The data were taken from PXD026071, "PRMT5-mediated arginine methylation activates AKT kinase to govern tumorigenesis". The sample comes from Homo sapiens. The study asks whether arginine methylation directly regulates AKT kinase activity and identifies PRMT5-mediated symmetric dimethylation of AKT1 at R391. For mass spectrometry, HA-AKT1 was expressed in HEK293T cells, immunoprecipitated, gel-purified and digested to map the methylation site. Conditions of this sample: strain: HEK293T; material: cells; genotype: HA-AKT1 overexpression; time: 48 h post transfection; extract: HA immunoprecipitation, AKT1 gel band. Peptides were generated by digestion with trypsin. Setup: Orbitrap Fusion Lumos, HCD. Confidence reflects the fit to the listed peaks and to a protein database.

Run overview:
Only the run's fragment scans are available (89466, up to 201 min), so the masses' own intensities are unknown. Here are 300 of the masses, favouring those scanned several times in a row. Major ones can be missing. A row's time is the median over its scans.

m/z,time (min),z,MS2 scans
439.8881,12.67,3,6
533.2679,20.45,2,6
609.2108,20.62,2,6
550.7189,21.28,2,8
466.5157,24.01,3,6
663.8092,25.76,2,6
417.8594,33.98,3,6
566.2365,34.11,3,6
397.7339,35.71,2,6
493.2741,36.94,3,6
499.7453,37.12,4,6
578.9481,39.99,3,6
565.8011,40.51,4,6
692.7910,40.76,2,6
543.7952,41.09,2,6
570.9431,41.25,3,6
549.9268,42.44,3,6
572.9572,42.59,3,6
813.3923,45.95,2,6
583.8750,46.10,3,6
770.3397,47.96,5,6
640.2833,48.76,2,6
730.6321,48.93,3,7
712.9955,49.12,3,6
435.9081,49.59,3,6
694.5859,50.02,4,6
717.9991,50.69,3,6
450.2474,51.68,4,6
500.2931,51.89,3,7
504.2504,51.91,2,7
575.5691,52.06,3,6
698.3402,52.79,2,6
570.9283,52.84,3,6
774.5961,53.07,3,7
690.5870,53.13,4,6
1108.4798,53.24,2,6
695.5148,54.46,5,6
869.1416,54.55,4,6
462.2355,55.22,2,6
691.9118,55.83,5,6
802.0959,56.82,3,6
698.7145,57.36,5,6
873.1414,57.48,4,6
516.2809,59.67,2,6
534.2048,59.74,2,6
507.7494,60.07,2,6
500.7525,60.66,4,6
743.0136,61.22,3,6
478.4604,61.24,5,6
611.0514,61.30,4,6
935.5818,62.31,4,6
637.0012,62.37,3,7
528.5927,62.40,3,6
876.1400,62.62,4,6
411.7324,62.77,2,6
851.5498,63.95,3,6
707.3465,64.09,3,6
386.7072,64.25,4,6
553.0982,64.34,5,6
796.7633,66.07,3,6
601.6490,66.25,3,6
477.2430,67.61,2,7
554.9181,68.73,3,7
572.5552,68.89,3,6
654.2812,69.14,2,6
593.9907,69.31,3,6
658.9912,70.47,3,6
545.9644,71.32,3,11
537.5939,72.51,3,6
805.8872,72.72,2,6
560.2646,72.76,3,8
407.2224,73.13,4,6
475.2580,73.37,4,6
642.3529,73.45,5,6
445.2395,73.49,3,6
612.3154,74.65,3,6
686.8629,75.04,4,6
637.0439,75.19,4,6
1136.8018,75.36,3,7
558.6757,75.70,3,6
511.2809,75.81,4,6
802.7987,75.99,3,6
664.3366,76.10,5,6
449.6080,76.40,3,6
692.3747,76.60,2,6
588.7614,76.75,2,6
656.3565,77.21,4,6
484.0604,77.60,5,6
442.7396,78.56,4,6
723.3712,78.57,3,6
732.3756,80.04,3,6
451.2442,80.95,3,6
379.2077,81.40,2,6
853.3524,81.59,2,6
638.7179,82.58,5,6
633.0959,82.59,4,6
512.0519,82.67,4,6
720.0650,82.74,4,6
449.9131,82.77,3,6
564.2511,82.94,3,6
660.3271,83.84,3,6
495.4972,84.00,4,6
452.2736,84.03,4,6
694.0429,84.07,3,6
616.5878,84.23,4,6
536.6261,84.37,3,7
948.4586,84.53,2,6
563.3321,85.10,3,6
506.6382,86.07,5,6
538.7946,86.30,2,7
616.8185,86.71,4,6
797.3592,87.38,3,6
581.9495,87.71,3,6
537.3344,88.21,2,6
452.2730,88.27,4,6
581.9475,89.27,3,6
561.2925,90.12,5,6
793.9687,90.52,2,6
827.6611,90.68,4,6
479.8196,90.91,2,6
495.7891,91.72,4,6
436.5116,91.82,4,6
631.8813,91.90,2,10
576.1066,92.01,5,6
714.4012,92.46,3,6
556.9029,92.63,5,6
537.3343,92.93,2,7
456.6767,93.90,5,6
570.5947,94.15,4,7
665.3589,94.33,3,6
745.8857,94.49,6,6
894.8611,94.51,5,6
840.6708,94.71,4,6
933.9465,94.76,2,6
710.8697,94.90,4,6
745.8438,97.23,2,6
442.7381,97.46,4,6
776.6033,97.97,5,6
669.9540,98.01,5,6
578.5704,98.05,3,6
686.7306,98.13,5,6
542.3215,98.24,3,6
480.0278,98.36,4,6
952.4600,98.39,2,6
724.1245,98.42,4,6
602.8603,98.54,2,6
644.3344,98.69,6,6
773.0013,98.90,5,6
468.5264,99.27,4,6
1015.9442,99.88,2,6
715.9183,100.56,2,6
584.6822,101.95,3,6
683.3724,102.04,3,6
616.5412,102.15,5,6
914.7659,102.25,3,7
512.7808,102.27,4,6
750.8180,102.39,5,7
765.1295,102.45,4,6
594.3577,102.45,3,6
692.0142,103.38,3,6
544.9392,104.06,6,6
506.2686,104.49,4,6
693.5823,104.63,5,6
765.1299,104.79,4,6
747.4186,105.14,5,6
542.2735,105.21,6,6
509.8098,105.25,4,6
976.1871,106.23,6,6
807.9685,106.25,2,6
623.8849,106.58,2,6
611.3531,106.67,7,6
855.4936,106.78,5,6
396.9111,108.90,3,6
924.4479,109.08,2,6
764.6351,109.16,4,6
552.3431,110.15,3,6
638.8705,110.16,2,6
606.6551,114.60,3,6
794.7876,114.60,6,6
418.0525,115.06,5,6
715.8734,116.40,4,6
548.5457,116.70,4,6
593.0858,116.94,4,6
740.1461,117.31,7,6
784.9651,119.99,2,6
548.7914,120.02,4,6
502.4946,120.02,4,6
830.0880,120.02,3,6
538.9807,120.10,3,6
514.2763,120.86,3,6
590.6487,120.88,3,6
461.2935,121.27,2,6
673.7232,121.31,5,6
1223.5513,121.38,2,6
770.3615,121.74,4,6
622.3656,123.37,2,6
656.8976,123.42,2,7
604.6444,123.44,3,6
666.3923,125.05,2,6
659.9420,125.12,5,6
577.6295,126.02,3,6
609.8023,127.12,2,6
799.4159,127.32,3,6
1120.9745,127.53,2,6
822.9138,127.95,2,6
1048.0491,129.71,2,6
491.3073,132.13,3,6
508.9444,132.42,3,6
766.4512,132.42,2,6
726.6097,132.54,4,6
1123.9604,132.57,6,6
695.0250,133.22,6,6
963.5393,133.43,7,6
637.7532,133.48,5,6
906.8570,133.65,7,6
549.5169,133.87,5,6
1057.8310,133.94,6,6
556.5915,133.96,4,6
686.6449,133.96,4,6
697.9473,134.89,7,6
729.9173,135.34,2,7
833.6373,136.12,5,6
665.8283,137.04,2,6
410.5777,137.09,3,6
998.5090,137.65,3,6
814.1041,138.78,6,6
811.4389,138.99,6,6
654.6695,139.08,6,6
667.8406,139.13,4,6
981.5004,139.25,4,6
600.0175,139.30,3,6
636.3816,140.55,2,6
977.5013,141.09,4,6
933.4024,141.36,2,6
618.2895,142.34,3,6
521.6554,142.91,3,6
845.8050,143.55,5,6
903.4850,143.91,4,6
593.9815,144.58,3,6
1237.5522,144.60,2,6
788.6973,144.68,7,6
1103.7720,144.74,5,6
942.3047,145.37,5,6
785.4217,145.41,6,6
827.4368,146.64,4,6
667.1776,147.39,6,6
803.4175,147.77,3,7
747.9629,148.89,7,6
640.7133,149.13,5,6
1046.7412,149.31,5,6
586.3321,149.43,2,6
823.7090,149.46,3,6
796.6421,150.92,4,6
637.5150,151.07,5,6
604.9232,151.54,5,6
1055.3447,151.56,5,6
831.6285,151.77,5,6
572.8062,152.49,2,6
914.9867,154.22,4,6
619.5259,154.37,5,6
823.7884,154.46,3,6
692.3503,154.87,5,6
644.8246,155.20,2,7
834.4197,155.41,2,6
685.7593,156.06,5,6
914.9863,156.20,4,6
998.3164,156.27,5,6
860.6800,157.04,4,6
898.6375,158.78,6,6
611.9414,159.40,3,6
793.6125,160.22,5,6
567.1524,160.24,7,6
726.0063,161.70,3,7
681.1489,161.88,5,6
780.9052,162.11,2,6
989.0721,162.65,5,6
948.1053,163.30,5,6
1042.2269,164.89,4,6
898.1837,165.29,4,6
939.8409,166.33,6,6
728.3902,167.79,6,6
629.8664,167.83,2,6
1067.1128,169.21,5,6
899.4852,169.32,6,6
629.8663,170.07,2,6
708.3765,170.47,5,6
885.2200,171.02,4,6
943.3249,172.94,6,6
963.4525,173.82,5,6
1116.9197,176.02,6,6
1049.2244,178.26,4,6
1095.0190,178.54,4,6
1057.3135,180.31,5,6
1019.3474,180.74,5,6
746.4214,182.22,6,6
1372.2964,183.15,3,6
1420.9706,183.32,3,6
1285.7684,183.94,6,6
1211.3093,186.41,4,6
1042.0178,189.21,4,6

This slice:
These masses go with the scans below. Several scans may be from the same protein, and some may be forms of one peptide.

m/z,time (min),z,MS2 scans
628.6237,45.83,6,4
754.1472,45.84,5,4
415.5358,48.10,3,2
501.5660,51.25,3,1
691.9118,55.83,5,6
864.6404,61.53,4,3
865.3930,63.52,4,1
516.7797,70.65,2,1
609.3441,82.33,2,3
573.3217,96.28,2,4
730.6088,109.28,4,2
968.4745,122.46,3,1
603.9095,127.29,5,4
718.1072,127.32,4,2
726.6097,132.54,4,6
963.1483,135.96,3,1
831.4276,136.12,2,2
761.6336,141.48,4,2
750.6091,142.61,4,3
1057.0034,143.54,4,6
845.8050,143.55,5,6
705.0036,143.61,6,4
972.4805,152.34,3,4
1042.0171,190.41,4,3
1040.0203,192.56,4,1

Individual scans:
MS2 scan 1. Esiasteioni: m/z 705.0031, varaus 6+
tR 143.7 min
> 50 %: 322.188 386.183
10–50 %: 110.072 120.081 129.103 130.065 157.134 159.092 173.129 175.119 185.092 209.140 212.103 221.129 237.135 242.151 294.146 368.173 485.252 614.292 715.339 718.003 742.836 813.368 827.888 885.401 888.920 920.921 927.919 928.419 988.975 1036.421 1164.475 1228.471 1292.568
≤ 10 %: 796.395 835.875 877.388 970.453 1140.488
Peptide call: TFHVETPEEREEWTTAIQTVADGLKKQEEEEM(ox)DFR, probable, 90%
Source protein: RAC-alpha serine/threonine-protein kinase (AKT1, P31749)
Fragment matches: immonium H (110.072); immonium F (120.081); immonium W (159.092); y1 (175.119); internal HV-CO (209.140); a2 (221.129); internal HV (237.135); internal IQ (242.151); y2 (322.188); b3-H2O (368.173); b3 (386.183); b4 (485.252); b5 (614.292); b6 (715.339); b12++ (742.836); y13++ (827.888); b13++ (835.875); b14-H2O++ (877.388); y14++ (885.401); y15-CH4SO++ (888.920); y15++ (920.921); b15-H2O++ (927.919); b15-NH3++ (928.419); y16++ (970.453); y8-CH4SO (1036.421); y9-CH4SO (1164.475); y9 (1228.471); y10-CH4SO (1292.568)

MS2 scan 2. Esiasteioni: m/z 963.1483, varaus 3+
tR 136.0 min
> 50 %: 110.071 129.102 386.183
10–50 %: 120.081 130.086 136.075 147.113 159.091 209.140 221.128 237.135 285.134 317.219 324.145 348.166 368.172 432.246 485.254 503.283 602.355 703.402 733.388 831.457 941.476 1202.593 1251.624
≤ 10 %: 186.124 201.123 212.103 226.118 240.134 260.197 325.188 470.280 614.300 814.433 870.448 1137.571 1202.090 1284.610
Relative to scan 1, the neutral mass is about 1337.55 Da lighter. Shared peaks include that scan's b3, b4 and b5.
Peptide call: TFHVETPEEREEWTTAIQTVADGLK, probable, 90%
Source protein: RAC-alpha serine/threonine-protein kinase (AKT1, P31749)
Fragment matches: immonium H (110.071); immonium F (120.081); y1-H2O (129.102); y1-NH3 (130.086); y1 (147.113); immonium W (159.091); internal TV (201.123); internal HV-CO (209.140); a2 (221.128); internal HV (237.135); y2 (260.197); internal FH (285.134); y3 (317.219); b3-H2O (368.172); b3 (386.183); y4 (432.246); b4 (485.254); y5 (503.283); y6 (602.355); b5 (614.300); y7 (703.402); y8-NH3 (814.433); y8 (831.457); y20++ (1137.571); y21++ (1202.090); y21++ 13C (1202.593); y22++ (1251.624)

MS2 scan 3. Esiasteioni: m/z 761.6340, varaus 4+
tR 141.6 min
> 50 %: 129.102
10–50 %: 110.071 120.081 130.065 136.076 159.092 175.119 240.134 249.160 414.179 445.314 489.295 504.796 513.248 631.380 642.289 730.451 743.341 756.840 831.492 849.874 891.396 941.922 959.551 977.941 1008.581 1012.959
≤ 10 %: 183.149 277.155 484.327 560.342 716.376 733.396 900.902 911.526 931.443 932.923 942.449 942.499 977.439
Peptide call: (fo)-TFHVETPEEREEWTTAIQTVADGLKK, unlikely, 35%; alternatively another sequence or form, likely, 65%
Source protein: RAC-alpha serine/threonine-protein kinase (AKT1, P31749), if the peptide is right
Fragment matches: immonium H (110.071); immonium F (120.081); y1-H2O (129.102); immonium W (159.092); b3 (414.179); y4 (445.314); b4 (513.248); y5 (560.342); y6 (631.380); b5 (642.289); y7 (730.451); b6 (743.341); b12++ (756.840); y8 (831.492); b13++ (849.874); b14-H2O++ (891.396); b15-H2O++ (941.922); y9 (959.551); b16-H2O++ (977.439); b16-NH3++ (977.941)

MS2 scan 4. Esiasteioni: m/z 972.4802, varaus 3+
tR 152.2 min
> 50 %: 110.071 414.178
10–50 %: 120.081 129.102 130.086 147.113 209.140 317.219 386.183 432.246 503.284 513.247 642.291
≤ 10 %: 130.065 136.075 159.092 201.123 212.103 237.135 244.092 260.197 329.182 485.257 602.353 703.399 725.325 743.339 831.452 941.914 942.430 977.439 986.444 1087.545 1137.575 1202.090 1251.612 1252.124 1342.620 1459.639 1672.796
Against scan 2, the neutral mass is about 28.00 Da heavier. Recurring here: scan 2's y3, y4, y5, y6, y7, y8, y20++ and y21++. Moved by the same mass: that scan's b3 to 414.178, b4 to 513.247, b5 to 642.291.
Peptide call: (fo)-TFHVETPEEREEWTTAIQTVADGLK, probable, 85%; alternatively another sequence or form, unlikely, 15%
Source protein: RAC-alpha serine/threonine-protein kinase (AKT1, P31749)
Fragment matches: immonium H (110.071); immonium F (120.081); y1-H2O (129.102); y1-NH3 (130.086); y1 (147.113); immonium W (159.092); internal TV (201.123); internal HV-CO (209.140); internal HV (237.135); internal ADG (244.092); y2 (260.197); y3 (317.219); internal QTV (329.182); a3 (386.183); b3 (414.178); y4 (432.246); y5 (503.284); b4 (513.247); y6 (602.353); b5 (642.291); y7 (703.399); b6-H2O (725.325); b6 (743.339); y8 (831.452); b15-H2O++ (941.914); b16-H2O++ (977.439); b16++ (986.444); y20++ (1137.575); y21++ (1202.090)

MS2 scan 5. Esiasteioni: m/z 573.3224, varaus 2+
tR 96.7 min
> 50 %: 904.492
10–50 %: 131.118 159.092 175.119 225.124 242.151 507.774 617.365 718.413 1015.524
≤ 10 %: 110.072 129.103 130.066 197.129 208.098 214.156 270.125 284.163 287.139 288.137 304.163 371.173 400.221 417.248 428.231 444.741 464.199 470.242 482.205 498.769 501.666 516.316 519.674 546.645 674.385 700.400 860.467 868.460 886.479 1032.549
Peptide call: LQWTTVIER, confident, 99%
Source protein: RAC-alpha serine/threonine-protein kinase (AKT1, P31749) (or a close relative)
Fragment matches: immonium W (159.092); y1 (175.119); a2 (214.156); b2-NH3 (225.124); b2 (242.151); internal WT-H2O (270.125); y2-NH3 (287.139); internal WT (288.137); y2 (304.163); y3-NH3 (400.221); y3 (417.248); b3 (428.231); y8-H2O++ (507.774); y4 (516.316); y5 (617.365); y6-H2O (700.400); y6 (718.413); y7-H2O (886.479); y7 (904.492); y8-NH3 (1015.524); y8 (1032.549)

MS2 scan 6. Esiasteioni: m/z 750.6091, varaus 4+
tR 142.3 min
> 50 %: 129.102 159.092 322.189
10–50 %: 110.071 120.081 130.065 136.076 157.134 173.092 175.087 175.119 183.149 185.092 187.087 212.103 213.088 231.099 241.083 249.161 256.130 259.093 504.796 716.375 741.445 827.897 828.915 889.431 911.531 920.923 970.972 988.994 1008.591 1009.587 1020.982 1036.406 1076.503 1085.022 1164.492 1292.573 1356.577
Relative to scan 1, the neutral mass is about 1225.57 Da lighter. The peaks in common include that scan's y1, y2, y13++ and y15++.
Peptide call: EEWTTAIQTVADGLKKQEEEEM(ox)DFR, probable, 90%
Source protein: RAC-alpha serine/threonine-protein kinase (AKT1, P31749)
Fragment matches: immonium F (120.081); immonium W (159.092); internal TA (173.092); y1 (175.119); a2 (231.099); b2-H2O (241.083); b2 (259.093); y2 (322.189); y13++ (827.897); y15++ (920.923); y17++ (1020.982); y18-NH3++ (1076.503); y18++ (1085.022); y9-CH4SO (1164.492); y10-CH4SO (1292.573); y10 (1356.577)

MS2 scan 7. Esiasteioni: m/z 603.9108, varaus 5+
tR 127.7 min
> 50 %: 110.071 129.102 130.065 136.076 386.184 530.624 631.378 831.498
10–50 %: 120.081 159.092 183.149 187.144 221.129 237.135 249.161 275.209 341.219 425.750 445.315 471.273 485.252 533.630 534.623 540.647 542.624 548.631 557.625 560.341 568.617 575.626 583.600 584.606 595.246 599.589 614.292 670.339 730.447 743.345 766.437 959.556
Relative to scan 2, the neutral mass is about 128.09 Da heavier. The peaks in common include that scan's b3, b4 and b5. Moved by the same mass: scan 2's y1 to 275.209 (y2 here), y3 to 445.315 (y4 here), y4 to 560.341 (y5 here), y5 to 631.378 (y6 here), y6 to 730.447 (y7 here).
Peptide call: TFHVETPEEREEWTTAIQTVADGLKK, probable, 90%
Source protein: RAC-alpha serine/threonine-protein kinase (AKT1, P31749)
Fragment matches: immonium H (110.071); immonium F (120.081); y1-H2O (129.102); immonium W (159.092); a2 (221.129); internal HV (237.135); y2 (275.209); b3 (386.184); y4 (445.315); y9-H2O++ (471.273); b4 (485.252); y5 (560.341); b5 (614.292); y6 (631.378); y7 (730.447); y14++ (766.437); y8 (831.498); y9 (959.556)

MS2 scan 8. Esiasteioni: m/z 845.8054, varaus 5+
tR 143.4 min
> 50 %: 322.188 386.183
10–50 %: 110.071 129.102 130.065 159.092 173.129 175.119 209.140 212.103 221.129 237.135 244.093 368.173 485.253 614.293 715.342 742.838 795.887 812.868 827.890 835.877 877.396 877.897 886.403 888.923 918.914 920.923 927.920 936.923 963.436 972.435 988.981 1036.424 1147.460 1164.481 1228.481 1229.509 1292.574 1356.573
The same neutral mass as scan 1, at another charge and at about the same time. The peaks in common include that scan's b6, b12++, b13++, y1, y2, y9, y13++ and y15++.
Peptide call: TFHVETPEEREEWTTAIQTVADGLKKQEEEEM(ox)DFR, probable, 90%
Source protein: RAC-alpha serine/threonine-protein kinase (AKT1, P31749)
Fragment matches: immonium H (110.071); immonium W (159.092); y1 (175.119); internal HV-CO (209.140); a2 (221.129); internal HV (237.135); internal ADG (244.093); y2 (322.188); b3-H2O (368.173); b3 (386.183); b4 (485.253); b5 (614.293); b6 (715.342); b12++ (742.838); y13-CH4SO++ (795.887); y13++ (827.890); b13++ (835.877); b14-H2O++ (877.396); b14-NH3++ (877.897); b14++ (886.403); y15-CH4SO++ (888.923); y15++ (920.923); b15-H2O++ (927.920); b15++ (936.923); b16-H2O++ (963.436); b16++ (972.435); y8-CH4SO (1036.424); y9-CH4SO (1164.481); y9 (1228.481); y10-CH4SO (1292.574); y10 (1356.573)

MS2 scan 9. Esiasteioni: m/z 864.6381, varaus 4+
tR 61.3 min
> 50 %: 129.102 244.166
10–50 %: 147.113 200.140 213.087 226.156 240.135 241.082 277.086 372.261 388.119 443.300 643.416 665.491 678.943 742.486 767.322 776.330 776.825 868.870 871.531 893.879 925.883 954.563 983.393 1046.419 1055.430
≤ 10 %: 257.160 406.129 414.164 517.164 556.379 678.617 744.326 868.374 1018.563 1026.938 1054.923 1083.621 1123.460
Peptide call: KQEEEEMDFR(me)SGSPSDNSGAEEMEVSLAKPK, likely, 75%; alternatively another sequence or form, unlikely, 25%
Source protein: RAC-alpha serine/threonine-protein kinase (AKT1, P31749), if the peptide is right
Fragment matches: y1-H2O (129.102); y1 (147.113); y2-H2O (226.156); b2-NH3 (240.135); y2 (244.166); b2 (257.160); y3 (372.261); internal PSDN (414.164); y4 (443.300); y5 (556.379); y6 (643.416); y7 (742.486); y8 (871.531)

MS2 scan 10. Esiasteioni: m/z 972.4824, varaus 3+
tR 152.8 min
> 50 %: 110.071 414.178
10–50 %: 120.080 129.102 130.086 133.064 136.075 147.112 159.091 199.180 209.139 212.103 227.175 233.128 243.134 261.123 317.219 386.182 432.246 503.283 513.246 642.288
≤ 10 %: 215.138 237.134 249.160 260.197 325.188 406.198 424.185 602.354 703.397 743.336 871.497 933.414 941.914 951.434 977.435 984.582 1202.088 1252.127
Peptide call: (fo)-TFHVETPEEREEWTTAIQTVADGLK, unlikely, 35%; alternatively another sequence or form, likely, 65%
Source protein: RAC-alpha serine/threonine-protein kinase (AKT1, P31749), if the peptide is right
Fragment matches: immonium H (110.071); immonium F (120.080); y1-H2O (129.102); y1-NH3 (130.086); y1 (147.112); immonium W (159.091); internal HV-CO (209.139); internal HV (237.134); y2 (260.197); y3 (317.219); a3 (386.182); b3 (414.178); y4 (432.246); y5 (503.283); b4 (513.246); y6 (602.354); b5 (642.288); y7 (703.397); b6 (743.336); b15-H2O++ (941.914); b16-H2O++ (977.435); y21++ (1202.088)

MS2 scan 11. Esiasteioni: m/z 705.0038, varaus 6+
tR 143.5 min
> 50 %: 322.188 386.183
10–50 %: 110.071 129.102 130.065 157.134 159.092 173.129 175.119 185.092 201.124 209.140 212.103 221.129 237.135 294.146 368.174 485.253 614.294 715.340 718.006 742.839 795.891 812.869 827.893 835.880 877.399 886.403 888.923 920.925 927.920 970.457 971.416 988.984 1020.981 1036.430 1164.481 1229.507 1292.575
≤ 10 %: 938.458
Same precursor as scan 1 and at about the same time. The peaks in common include that scan's b6, b12++, b13++, y1, y2, y13++, y15++ and y16++.
Peptide call: TFHVETPEEREEWTTAIQTVADGLKKQEEEEM(ox)DFR, probable, 90%
Source protein: RAC-alpha serine/threonine-protein kinase (AKT1, P31749)
Fragment matches: immonium H (110.071); immonium W (159.092); internal TV-CO (173.129); y1 (175.119); internal TV (201.124); internal HV-CO (209.140); a2 (221.129); internal HV (237.135); y2 (322.188); b3-H2O (368.174); b3 (386.183); b4 (485.253); b5 (614.294); b6 (715.340); b12++ (742.839); y13-CH4SO++ (795.891); y13++ (827.893); b13++ (835.880); b14-H2O++ (877.399); b14++ (886.403); y15-CH4SO++ (888.923); y15++ (920.925); b15-H2O++ (927.920); y16-CH4SO++ (938.458); y16++ (970.457); y17-CH4SO++ (988.984); y17++ (1020.981); y8-CH4SO (1036.430); y9-CH4SO (1164.481); y10-CH4SO (1292.575)

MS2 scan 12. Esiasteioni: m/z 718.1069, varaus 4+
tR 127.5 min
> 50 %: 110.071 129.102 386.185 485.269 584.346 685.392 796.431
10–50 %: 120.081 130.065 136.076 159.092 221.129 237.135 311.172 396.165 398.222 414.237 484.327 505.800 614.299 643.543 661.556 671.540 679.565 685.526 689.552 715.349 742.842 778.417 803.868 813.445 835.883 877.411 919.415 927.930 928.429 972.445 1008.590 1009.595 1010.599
Peptide call: TFHVETPEEREEWTTAIQTVAD(-h2o)GLK, possible, 40%; alternatively another sequence or form, possible, 60%
Source protein: RAC-alpha serine/threonine-protein kinase (AKT1, P31749), if the peptide is right
Fragment matches: immonium H (110.071); immonium F (120.081); y1-H2O (129.102); immonium W (159.092); a2 (221.129); internal HV (237.135); b3 (386.185); y8-H2O++ (398.222); y4 (414.237); y5 (485.269); y6 (584.346); b5 (614.299); y7 (685.392); b6 (715.349); b12++ (742.842); y8-NH3 (796.431); y8 (813.445); b13++ (835.883); b14-H2O++ (877.411); b15-H2O++ (927.930); b15-NH3++ (928.429); b16++ (972.445)

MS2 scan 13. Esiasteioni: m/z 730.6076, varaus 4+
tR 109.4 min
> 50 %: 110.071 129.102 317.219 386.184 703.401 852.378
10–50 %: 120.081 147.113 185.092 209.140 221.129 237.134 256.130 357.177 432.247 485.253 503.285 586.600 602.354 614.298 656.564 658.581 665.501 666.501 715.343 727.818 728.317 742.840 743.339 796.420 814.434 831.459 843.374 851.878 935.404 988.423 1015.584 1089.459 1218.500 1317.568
Relative to scan 2, this peptide measures about 31.98 Da heavier. Shared peaks include scan 2's b5, y1, y3, y4, y5, y6, y7 and y8.
Peptide call: TFHVETPEEREEW(diox)TTAIQTVADGLK, probable, 90%
Source protein: RAC-alpha serine/threonine-protein kinase (AKT1, P31749)
Fragment matches: immonium H (110.071); immonium F (120.081); y1-H2O (129.102); y1 (147.113); internal HV-CO (209.140); a2 (221.129); internal HV (237.134); y3 (317.219); internal ADGL (357.177); b3 (386.184); y4 (432.247); b4 (485.253); y5 (503.285); y6 (602.354); b5 (614.298); y7 (703.401); b6 (715.343); b12++ (742.840); b12++ 13C (743.339); y8-NH3 (814.434); y8 (831.459); b13++ (851.878); b13++ 13C (852.378); y10 (1015.584)

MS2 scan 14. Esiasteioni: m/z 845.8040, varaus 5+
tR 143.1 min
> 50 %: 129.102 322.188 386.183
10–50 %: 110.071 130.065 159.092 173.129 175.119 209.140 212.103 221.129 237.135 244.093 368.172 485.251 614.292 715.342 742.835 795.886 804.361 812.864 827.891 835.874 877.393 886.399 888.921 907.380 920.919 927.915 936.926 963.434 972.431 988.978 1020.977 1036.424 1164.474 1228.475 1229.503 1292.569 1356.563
Same neutral mass as scan 11, at another charge and at about the same time. The peaks in common include scan 11's b12++, b13++, b14++, y1, y2, y13++, y15++ and y17++.
Peptide call: TFHVETPEEREEWTTAIQTVADGLKKQEEEEM(ox)DFR, probable, 90%
Source protein: RAC-alpha serine/threonine-protein kinase (AKT1, P31749)
Fragment matches: immonium H (110.071); immonium W (159.092); y1 (175.119); internal HV-CO (209.140); a2 (221.129); internal HV (237.135); internal ADG (244.093); y2 (322.188); b3-H2O (368.172); b3 (386.183); b4 (485.251); b5 (614.292); b6 (715.342); b12++ (742.835); y13-CH4SO++ (795.886); y13++ (827.891); b13++ (835.874); b14-H2O++ (877.393); b14++ (886.399); y15-CH4SO++ (888.921); y7-CH4SO (907.380); y15++ (920.919); b15-H2O++ (927.915); b15++ (936.926); b16-H2O++ (963.434); b16++ (972.431); y17-CH4SO++ (988.978); y17++ (1020.977); y8-CH4SO (1036.424); y9-CH4SO (1164.474); y9 (1228.475); y10-CH4SO (1292.569); y10 (1356.563)

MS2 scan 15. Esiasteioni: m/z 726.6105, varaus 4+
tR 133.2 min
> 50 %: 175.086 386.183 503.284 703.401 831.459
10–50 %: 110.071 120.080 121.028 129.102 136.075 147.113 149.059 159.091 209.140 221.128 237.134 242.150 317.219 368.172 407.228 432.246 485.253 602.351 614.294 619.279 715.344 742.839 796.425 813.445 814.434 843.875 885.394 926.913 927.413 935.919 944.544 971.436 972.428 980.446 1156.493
Relative to scan 2, this peptide measures about 15.99 Da heavier. Shared peaks include that scan's b5, y1, y3, y4, y5, y6, y7 and y8.
Peptide call: TFHVETPEEREEW(ox)TTAIQTVADGLK, probable, 90%
Source protein: RAC-alpha serine/threonine-protein kinase (AKT1, P31749)
Fragment matches: immonium H (110.071); immonium F (120.080); y1-H2O (129.102); y1 (147.113); immonium W (159.091); internal HV-CO (209.140); a2 (221.128); internal HV (237.134); internal IQ (242.150); y3 (317.219); b3-H2O (368.172); b3 (386.183); y8-H2O++ (407.228); y4 (432.246); b4 (485.253); y5 (503.284); y6 (602.351); b5 (614.294); y7 (703.401); b6 (715.344); b12++ (742.839); y8-H2O (813.445); y8-NH3 (814.434); y8 (831.459); b13++ (843.875); b14-H2O++ (885.394); b15-H2O++ (935.919); y9 (944.544); b16-H2O++ (971.436); b16++ (980.446)

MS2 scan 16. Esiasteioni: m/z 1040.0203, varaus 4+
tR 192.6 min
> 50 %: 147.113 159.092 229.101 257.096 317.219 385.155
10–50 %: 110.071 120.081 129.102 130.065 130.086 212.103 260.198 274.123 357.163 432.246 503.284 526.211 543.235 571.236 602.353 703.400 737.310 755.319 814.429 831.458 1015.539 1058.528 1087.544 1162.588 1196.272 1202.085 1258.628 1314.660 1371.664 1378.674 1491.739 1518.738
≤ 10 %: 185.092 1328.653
Peptide call: C(pyrocam)LQWTTVIERTFHVETPEEREEWTTAIQTVADGLK, possible, 40%; alternatively another sequence or form, possible, 60%
Source protein: RAC-alpha serine/threonine-protein kinase (AKT1, P31749), if the peptide is right
Fragment matches: immonium H (110.071); immonium F (120.081); y1-H2O (129.102); y1-NH3 (130.086); y1 (147.113); immonium W (159.092); a2 (229.101); b2 (257.096); y2 (260.198); y3 (317.219); a3 (357.163); b3 (385.155); y4 (432.246); y5 (503.284); a4 (543.235); b4 (571.236); y6 (602.353); y7 (703.400); b6-H2O (755.319); y8-NH3 (814.429); y8 (831.458); y30+++ (1162.588); y31+++ (1196.272); y21++ (1202.085); b11 (1371.664); b12 (1518.738)

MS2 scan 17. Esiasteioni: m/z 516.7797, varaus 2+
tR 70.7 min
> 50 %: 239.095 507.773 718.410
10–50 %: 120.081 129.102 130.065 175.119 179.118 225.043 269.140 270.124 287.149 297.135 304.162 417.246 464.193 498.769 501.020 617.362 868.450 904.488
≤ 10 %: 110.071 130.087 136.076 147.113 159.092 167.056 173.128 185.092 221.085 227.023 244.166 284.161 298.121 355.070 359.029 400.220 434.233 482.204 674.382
Compared with scan 5, the neutral mass is about 113.09 Da lighter. Recurring here: scan 5's y1, y2, y3, y5, y6 and y7.
Peptide call: QWTTVIER, confident, 99%
Source protein: RAC-alpha serine/threonine-protein kinase (AKT1, P31749) (or a close relative)
Fragment matches: immonium W (159.092); y1 (175.119); a2 (287.149); b2-H2O (297.135); b2-NH3 (298.121); y2 (304.162); y3-NH3 (400.220); y3 (417.246); parent-H2O++ (507.773); y5 (617.362); y6 (718.410); y7 (904.488)

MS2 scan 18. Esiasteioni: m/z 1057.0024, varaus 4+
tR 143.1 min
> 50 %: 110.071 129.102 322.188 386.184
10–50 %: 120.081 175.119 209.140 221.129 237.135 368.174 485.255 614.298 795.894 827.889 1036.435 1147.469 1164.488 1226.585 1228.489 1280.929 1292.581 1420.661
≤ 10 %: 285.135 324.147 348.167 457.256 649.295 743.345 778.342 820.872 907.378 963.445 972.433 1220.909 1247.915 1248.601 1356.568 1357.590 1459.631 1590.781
The same neutral mass as scan 11, in a different charge state and at about the same time. Recurring here: that scan's b3, b4, b5, y1, y2 and y13++.
Peptide call: TFHVETPEEREEWTTAIQTVADGLKKQEEEEM(ox)DFR, probable, 90%
Source protein: RAC-alpha serine/threonine-protein kinase (AKT1, P31749)
Fragment matches: immonium H (110.071); immonium F (120.081); y1 (175.119); internal HV-CO (209.140); a2 (221.129); internal HV (237.135); internal FH (285.135); y2 (322.188); b3-H2O (368.174); b3 (386.184); a4 (457.256); b4 (485.255); b5 (614.298); y5-CH4SO (649.295); y6-CH4SO (778.342); y13-CH4SO++ (795.894); y13++ (827.889); y7-CH4SO (907.378); b16-H2O++ (963.445); b16++ (972.433); y9-CH4SO (1164.488); b10 (1226.585); y9 (1228.489); y10-CH4SO (1292.581); y10 (1356.568); y13-CH4SO (1590.781)

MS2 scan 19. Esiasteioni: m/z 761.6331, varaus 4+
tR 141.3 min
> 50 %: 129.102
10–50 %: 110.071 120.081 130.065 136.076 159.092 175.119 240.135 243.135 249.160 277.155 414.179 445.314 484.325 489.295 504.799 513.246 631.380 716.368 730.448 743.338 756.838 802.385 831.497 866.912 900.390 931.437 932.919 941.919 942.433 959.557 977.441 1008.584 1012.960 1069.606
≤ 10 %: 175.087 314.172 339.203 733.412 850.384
Peptide call: (fo)-TFHVETPEEREEWTTAIQTVADGLKK, unlikely, 35%; alternatively another sequence or form, likely, 65%
Source protein: RAC-alpha serine/threonine-protein kinase (AKT1, P31749), if the peptide is right
Fragment matches: immonium H (110.071); immonium F (120.081); y1-H2O (129.102); immonium W (159.092); b3 (414.179); y4 (445.314); b4 (513.246); y6 (631.380); y7 (730.448); b6 (743.338); b12++ (756.838); y8 (831.497); b15-H2O++ (941.919); y9 (959.557); b16-H2O++ (977.441)

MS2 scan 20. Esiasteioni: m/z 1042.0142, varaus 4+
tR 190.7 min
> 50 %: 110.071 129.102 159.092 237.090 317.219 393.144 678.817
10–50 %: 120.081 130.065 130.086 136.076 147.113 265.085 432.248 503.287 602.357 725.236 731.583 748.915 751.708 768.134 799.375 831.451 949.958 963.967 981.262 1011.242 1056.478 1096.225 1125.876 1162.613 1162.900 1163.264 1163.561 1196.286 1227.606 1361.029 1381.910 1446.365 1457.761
Peptide call: C(triox)LQWTTVIERTFHVETPEEREEWTTAIQTVADGLK, possible, 40%; alternatively another sequence or form, possible, 60%
Source protein: RAC-alpha serine/threonine-protein kinase (AKT1, P31749), if the peptide is right
Fragment matches: immonium H (110.071); immonium F (120.081); y1-H2O (129.102); y1-NH3 (130.086); y1 (147.113); immonium W (159.092); a2 (237.090); b2 (265.085); y3 (317.219); b3 (393.144); y4 (432.248); y5 (503.287); y6 (602.357); y8 (831.451); y31+++ (1196.286)

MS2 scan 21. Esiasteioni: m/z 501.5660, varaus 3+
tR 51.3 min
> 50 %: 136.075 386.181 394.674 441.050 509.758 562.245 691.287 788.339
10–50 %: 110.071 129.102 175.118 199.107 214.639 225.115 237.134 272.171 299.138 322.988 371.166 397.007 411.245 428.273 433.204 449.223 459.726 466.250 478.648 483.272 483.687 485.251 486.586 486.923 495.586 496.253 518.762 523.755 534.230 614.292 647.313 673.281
Relative to scan 2, this peptide measures about 1384.75 Da lighter. The peaks in common include that scan's b3, b4 and b5.
Peptide call: TFHVETPEEREE, confident, 99%
Source protein: RAC-alpha serine/threonine-protein kinase (AKT1, P31749)
Fragment matches: immonium H (110.071); b3 (386.181); y6++ (394.674); y3 (433.204); b4 (485.251); y4 (562.245); b5 (614.292); y5-H2O (673.281); y5 (691.287); y6 (788.339)

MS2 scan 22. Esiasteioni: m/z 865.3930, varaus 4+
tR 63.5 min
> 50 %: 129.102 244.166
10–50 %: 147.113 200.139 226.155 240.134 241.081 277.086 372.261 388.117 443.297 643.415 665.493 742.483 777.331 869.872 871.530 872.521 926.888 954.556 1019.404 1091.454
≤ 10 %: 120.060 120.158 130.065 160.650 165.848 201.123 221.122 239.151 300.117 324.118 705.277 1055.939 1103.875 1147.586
Peptide call: KQEEEEMDFRSGSPSDNSGAEEM(ox)EVSLAKPK with an M+1 precursor, probable, 90%
Source protein: RAC-alpha serine/threonine-protein kinase (AKT1, P31749)
Fragment matches: y1-H2O (129.102); y1 (147.113); internal AK (200.139); internal SL (201.123); y2-H2O (226.155); b2-H2O (239.151); b2-NH3 (240.134); y2 (244.166); internal EM(ox) (277.086); internal PSD (300.117); y3 (372.261); y4 (443.297); y6 (643.415); y7 (742.483); b13++ (777.331); y8 (871.530); b16++ (926.888); b8 (1019.404); b19++ (1055.939); b20++ (1091.454)

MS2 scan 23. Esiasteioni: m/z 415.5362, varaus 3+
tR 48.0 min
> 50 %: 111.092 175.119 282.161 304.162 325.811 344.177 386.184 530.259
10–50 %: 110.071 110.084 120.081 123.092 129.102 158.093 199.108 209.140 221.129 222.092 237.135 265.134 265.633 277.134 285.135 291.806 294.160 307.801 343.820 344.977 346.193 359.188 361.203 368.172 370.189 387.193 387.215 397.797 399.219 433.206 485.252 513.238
Compared with scan 21, the neutral mass is about 258.09 Da lighter. Shared peaks include that scan's b3 and b4. Moved by the same mass, divided by the ion's charge: that scan's y3 to 175.119 (y1 here), y4 to 304.162 (y2 here), y5 to 433.206 (y3 here), y6 to 530.259 (y4 here), y6++ to 265.633 (y4++ here).
Peptide call: TFHVETPEER, confident, 99%
Source protein: RAC-alpha serine/threonine-protein kinase (AKT1, P31749)
Fragment matches: immonium H (110.071); immonium F (120.081); y1-NH3 (158.093); y1 (175.119); a2 (221.129); y4++ (265.633); y2 (304.162); b3-H2O (368.172); b3 (386.184); y3 (433.206); b4 (485.252); y4 (530.259)

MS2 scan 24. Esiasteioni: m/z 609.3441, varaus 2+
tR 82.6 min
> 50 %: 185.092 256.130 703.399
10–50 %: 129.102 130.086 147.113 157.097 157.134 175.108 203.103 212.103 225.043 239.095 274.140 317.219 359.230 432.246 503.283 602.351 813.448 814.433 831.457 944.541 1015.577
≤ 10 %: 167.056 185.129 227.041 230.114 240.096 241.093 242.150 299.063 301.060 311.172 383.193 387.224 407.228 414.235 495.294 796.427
Compared with scan 2, the neutral mass is about 1669.75 Da lighter. Shared peaks include scan 2's y1, y3, y4, y5, y6, y7 and y8.
Peptide call: TTAIQTVADGLK, confident, 99%
Source protein: RAC-alpha serine/threonine-protein kinase (AKT1, P31749)
Fragment matches: y1-H2O (129.102); y1-NH3 (130.086); y1 (147.113); internal AI-CO (157.134); a2 (175.108); b2-H2O (185.092); internal AI (185.129); b2 (203.103); internal QT-H2O (212.103); internal QT (230.114); internal IQ (242.150); b3-H2O (256.130); b3 (274.140); y3 (317.219); a4 (359.230); b4 (387.224); y8-H2O++ (407.228); y4-H2O (414.235); y4 (432.246); y5 (503.283); y6 (602.351); y7 (703.399); y8-H2O (813.448); y8-NH3 (814.433); y8 (831.457); y9 (944.541); y10 (1015.577)

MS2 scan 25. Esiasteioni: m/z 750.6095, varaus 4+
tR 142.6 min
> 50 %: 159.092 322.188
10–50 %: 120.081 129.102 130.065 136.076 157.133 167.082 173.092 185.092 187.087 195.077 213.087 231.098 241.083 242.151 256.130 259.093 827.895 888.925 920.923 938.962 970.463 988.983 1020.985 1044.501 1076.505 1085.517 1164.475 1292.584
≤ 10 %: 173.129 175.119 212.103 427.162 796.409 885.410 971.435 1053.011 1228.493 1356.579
Same precursor as scan 6 and at about the same time. Recurring here: that scan's b2, y1, y2, y10, y13++, y15++ and y17++.
Peptide call: EEWTTAIQTVADGLKKQEEEEM(ox)DFR, probable, 90%
Source protein: RAC-alpha serine/threonine-protein kinase (AKT1, P31749)
Fragment matches: immonium F (120.081); immonium W (159.092); internal TA (173.092); y1 (175.119); a2 (231.098); b2-H2O (241.083); internal IQ (242.151); b2 (259.093); y2 (322.188); b3-H2O (427.162); y13++ (827.895); y14++ (885.410); y15-CH4SO++ (888.925); y15++ (920.923); y16++ (970.463); y17-CH4SO++ (988.983); y17++ (1020.985); y18-NH3++ (1076.505); y9 (1228.493); y10-CH4SO (1292.584); y10 (1356.579)

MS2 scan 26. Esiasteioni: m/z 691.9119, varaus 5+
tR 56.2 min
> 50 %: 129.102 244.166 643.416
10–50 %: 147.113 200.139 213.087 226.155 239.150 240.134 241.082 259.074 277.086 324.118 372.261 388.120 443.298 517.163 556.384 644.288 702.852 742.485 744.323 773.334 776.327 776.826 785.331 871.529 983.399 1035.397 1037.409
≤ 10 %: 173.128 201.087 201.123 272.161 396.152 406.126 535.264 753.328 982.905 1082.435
Peptide call: KQEEEEMDFR(me)SGSPSDNSGAEEMEVSLAKPK, likely, 80%; alternatively another sequence or form, unlikely, 20%
Source protein: RAC-alpha serine/threonine-protein kinase (AKT1, P31749), if the peptide is right
Fragment matches: y1-H2O (129.102); y1 (147.113); internal SL-CO (173.128); internal AK (200.139); internal AE (201.087); internal SL (201.123); y2-H2O (226.155); b2-H2O (239.150); b2-NH3 (240.134); y2 (244.166); internal SLA (272.161); y3 (372.261); y4 (443.298); y5 (556.384); y6 (643.416); b5 (644.288); y7 (742.485); b6 (773.334); y8 (871.529)

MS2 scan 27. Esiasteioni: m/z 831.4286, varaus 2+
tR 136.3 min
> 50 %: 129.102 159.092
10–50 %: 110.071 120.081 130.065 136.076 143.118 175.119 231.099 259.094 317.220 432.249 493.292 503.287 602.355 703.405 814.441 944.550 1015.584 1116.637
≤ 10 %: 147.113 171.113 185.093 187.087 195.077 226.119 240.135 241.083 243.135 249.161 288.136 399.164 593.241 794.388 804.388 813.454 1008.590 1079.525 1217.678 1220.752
Against scan 24, this peptide measures about 444.17 Da heavier. The peaks in common include scan 24's y1, y3, y4, y5, y6, y7, y9 and y10.
Peptide call: EEWTTAIQTVADGLK, confident, 99%
Source protein: RAC-alpha serine/threonine-protein kinase (AKT1, P31749)
Fragment matches: y1-H2O (129.102); internal VA-CO (143.118); y1 (147.113); immonium W (159.092); internal VA (171.113); a2 (231.099); b2-H2O (241.083); b2 (259.094); internal WT (288.136); y3 (317.220); y4 (432.249); y5 (503.287); y6 (602.355); y7 (703.405); y8-H2O (813.454); y8-NH3 (814.441); y9 (944.550); y10 (1015.584); y11 (1116.637); y12 (1217.678)

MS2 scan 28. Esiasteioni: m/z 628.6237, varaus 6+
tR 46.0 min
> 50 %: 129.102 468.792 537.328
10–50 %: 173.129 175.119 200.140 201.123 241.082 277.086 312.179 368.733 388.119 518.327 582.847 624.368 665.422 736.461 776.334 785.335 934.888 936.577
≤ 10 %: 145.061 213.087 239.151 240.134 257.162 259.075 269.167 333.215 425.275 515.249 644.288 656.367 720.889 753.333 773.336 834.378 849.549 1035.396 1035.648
Peptide call: KQEEEEM(ox)DFRSGSPSDNSGAEEM(ox)EVSLAKPKHR, confident, 99%
Source protein: RAC-alpha serine/threonine-protein kinase (AKT1, P31749)
Fragment matches: internal SG (145.061); internal SL-CO (173.129); y1 (175.119); internal AK (200.140); internal SL (201.123); b2-H2O (239.151); b2-NH3 (240.134); b2 (257.162); internal EM(ox)-H2O (259.075); y4++ (269.167); internal EM(ox) (277.086); y2 (312.179); y5++ (333.215); y6++ (368.733); y7++ (425.275); y8++ (468.792); b4 (515.249); y9++ (518.327); y4 (537.328); y10++ (582.847); y11-CH4SO++ (624.368); b5 (644.288); y11++ (656.367); y5 (665.422); y12++ (720.889); y6 (736.461); b6 (773.336); b13++ (785.335); y7 (849.549); b16++ (934.888); y8 (936.577); b8 (1035.396); y9 (1035.648)

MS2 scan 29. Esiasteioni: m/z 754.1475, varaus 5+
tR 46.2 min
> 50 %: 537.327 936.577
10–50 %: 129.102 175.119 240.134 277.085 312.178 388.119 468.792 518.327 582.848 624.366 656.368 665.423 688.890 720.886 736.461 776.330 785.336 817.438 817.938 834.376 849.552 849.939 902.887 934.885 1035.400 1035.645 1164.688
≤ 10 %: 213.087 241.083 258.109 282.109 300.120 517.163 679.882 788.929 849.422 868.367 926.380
Same neutral mass as scan 28, at another charge and at about the same time. The peaks in common include that scan's y7, y8, y8++, y9, y9++, y10++, y11++ and y12++.
Peptide call: KQEEEEM(ox)DFRSGSPSDNSGAEEM(ox)EVSLAKPKHR, probable, 90%
Source protein: RAC-alpha serine/threonine-protein kinase (AKT1, P31749)
Fragment matches: y1 (175.119); b2-NH3 (240.134); internal QE (258.109); internal EM(ox) (277.085); internal PSD-H2O (282.109); internal PSD (300.120); y2 (312.178); y8++ (468.792); y9++ (518.327); y4 (537.327); y10++ (582.848); y11-CH4SO++ (624.366); y11++ (656.368); y5 (665.423); y12-CH4SO++ (688.890); y12++ (720.886); y6 (736.461); b13++ (785.336); y7 (849.552); b15-H2O++ (868.367); b16-NH3++ (926.380); b16++ (934.885); y8 (936.577); b8 (1035.400); y9 (1035.645); y10 (1164.688)

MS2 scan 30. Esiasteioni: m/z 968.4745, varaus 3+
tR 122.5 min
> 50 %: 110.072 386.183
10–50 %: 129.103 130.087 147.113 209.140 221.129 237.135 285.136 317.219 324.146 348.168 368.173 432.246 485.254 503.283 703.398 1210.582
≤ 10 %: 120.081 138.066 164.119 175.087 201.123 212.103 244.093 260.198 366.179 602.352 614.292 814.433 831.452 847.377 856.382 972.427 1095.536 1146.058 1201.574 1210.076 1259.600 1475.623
Peptide call: TFHVETPEEREEW(ox)TTAIQTVADGLK, unlikely, 35%; alternatively another sequence or form, likely, 65%
Source protein: RAC-alpha serine/threonine-protein kinase (AKT1, P31749), if the peptide is right
Fragment matches: immonium H (110.072); immonium F (120.081); y1-H2O (129.103); y1-NH3 (130.087); y1 (147.113); internal TV (201.123); internal HV-CO (209.140); a2 (221.129); internal HV (237.135); internal ADG (244.093); y2 (260.198); internal FH (285.136); y3 (317.219); internal HVE-H2O (348.168); internal HVE (366.179); b3-H2O (368.173); b3 (386.183); y4 (432.246); b4 (485.254); y5 (503.283); y6 (602.352); b5 (614.292); y7 (703.398); y8-NH3 (814.433); y8 (831.452); y21-NH3++ (1201.574); y21++ (1210.076); y21++ 13C (1210.582)

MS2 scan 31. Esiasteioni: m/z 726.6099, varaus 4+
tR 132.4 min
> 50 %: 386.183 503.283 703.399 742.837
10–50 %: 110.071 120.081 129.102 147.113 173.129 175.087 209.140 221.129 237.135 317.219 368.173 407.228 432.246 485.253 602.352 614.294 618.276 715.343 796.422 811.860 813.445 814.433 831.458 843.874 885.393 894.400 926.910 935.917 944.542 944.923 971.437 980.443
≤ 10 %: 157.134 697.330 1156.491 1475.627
The same precursor as scan 15. Shared peaks include that scan's y1, y3, y4, y5, y6, y7, y8 and y9.
Peptide call: TFHVETPEEREEW(ox)TTAIQTVADGLK, probable, 90%
Source protein: RAC-alpha serine/threonine-protein kinase (AKT1, P31749)
Fragment matches: immonium H (110.071); immonium F (120.081); y1-H2O (129.102); y1 (147.113); internal HV-CO (209.140); a2 (221.129); internal HV (237.135); y3 (317.219); b3-H2O (368.173); b3 (386.183); y8-H2O++ (407.228); y4 (432.246); b4 (485.253); y5 (503.283); y6 (602.352); b5 (614.294); b6-H2O (697.330); y7 (703.399); b6 (715.343); b12++ (742.837); y8-H2O (813.445); y8-NH3 (814.433); y8 (831.458); b13++ (843.874); b14-H2O++ (885.393); b14++ (894.400); b15-H2O++ (935.917); y9 (944.542); b15++ (944.923); b16-H2O++ (971.437); b16++ (980.443)

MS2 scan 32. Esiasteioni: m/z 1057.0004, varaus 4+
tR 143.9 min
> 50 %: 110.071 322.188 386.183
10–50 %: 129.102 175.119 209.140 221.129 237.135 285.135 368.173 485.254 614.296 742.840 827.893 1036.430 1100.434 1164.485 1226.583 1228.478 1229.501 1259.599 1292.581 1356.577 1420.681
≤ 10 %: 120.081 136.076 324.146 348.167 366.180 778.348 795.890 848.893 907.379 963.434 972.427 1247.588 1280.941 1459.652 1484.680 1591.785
The same neutral mass as scan 1, at another charge and at about the same time. The peaks in common include scan 1's b3, b4, b5, b12++, y1, y2, y9 and y13++.
Peptide call: TFHVETPEEREEWTTAIQTVADGLKKQEEEEM(ox)DFR, probable, 90%
Source protein: RAC-alpha serine/threonine-protein kinase (AKT1, P31749)
Fragment matches: immonium H (110.071); immonium F (120.081); y1 (175.119); internal HV-CO (209.140); a2 (221.129); internal HV (237.135); internal FH (285.135); y2 (322.188); internal HVE-H2O (348.167); internal HVE (366.180); b3-H2O (368.173); b3 (386.183); b4 (485.254); b5 (614.296); b12++ (742.840); y13-CH4SO++ (795.890); y13++ (827.893); y7-CH4SO (907.379); b16-H2O++ (963.434); y8-CH4SO (1036.430); y8 (1100.434); y9-CH4SO (1164.485); b10 (1226.583); y9 (1228.478); y31+++ (1247.588); y10-CH4SO (1292.581); y10 (1356.577); y11-CH4SO (1420.681); b12 (1484.680)

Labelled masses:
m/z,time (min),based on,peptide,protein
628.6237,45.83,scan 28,KQEEEEM(ox)DFRSGSPSDNSGAEEM(ox)EVSLAKPKHR,AKT1
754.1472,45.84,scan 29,KQEEEEM(ox)DFRSGSPSDNSGAEEM(ox)EVSLAKPKHR,AKT1
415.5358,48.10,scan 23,TFHVETPEER,AKT1
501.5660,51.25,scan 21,TFHVETPEEREE,AKT1
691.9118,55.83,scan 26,KQEEEEMDFR(me)SGSPSDNSGAEEMEVSLAKPK (uncertain),"AKT1, if the peptide is right"
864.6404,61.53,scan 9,KQEEEEMDFR(me)SGSPSDNSGAEEMEVSLAKPK (uncertain),"AKT1, if the peptide is right"
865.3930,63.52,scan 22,KQEEEEMDFRSGSPSDNSGAEEM(ox)EVSLAKPK with an M+1 precursor,AKT1
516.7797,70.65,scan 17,QWTTVIER,AKT1 (or a close relative)
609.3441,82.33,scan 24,TTAIQTVADGLK,AKT1
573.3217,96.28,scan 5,LQWTTVIER,AKT1 (or a close relative)
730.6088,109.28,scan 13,TFHVETPEEREEW(diox)TTAIQTVADGLK,AKT1
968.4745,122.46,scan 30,TFHVETPEEREEW(ox)TTAIQTVADGLK (only a guess),"AKT1, if the peptide is right"
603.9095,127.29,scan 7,TFHVETPEEREEWTTAIQTVADGLKK,AKT1
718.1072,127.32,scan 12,TFHVETPEEREEWTTAIQTVAD(-h2o)GLK (only a guess),"AKT1, if the peptide is right"
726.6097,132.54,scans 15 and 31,TFHVETPEEREEW(ox)TTAIQTVADGLK,AKT1
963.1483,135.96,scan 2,TFHVETPEEREEWTTAIQTVADGLK,AKT1
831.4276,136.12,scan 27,EEWTTAIQTVADGLK,AKT1
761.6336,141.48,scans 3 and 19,(fo)-TFHVETPEEREEWTTAIQTVADGLKK (only a guess),"AKT1, if the peptide is right"
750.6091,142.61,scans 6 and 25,EEWTTAIQTVADGLKKQEEEEM(ox)DFR,AKT1
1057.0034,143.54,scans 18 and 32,TFHVETPEEREEWTTAIQTVADGLKKQEEEEM(ox)DFR,AKT1
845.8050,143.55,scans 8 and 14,TFHVETPEEREEWTTAIQTVADGLKKQEEEEM(ox)DFR,AKT1
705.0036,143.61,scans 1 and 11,TFHVETPEEREEWTTAIQTVADGLKKQEEEEM(ox)DFR,AKT1
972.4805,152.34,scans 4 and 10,(fo)-TFHVETPEEREEWTTAIQTVADGLK,AKT1
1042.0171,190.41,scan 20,C(triox)LQWTTVIERTFHVETPEEREEWTTAIQTVADGLK (only a guess),"AKT1, if the peptide is right"
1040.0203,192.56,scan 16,C(pyrocam)LQWTTVIERTFHVETPEEREEWTTAIQTVADGLK (only a guess),"AKT1, if the peptide is right"

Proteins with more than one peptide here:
- Scans 1, 2, 4, 5, 6, 7, 8, 11, 13, 14, 15, 17, 18, 21, 22, 23, 24, 25, 27, 28, 29, 31 and 32: 12 peptides of RAC-alpha serine/threonine-protein kinase (AKT1, P31749). These scans cover residues 78-144 of its 480 residues. 2 of the peptides could also come from a close relative. Scans 3, 9, 10, 12, 16, 19, 20, 26 and 30 may belong here too.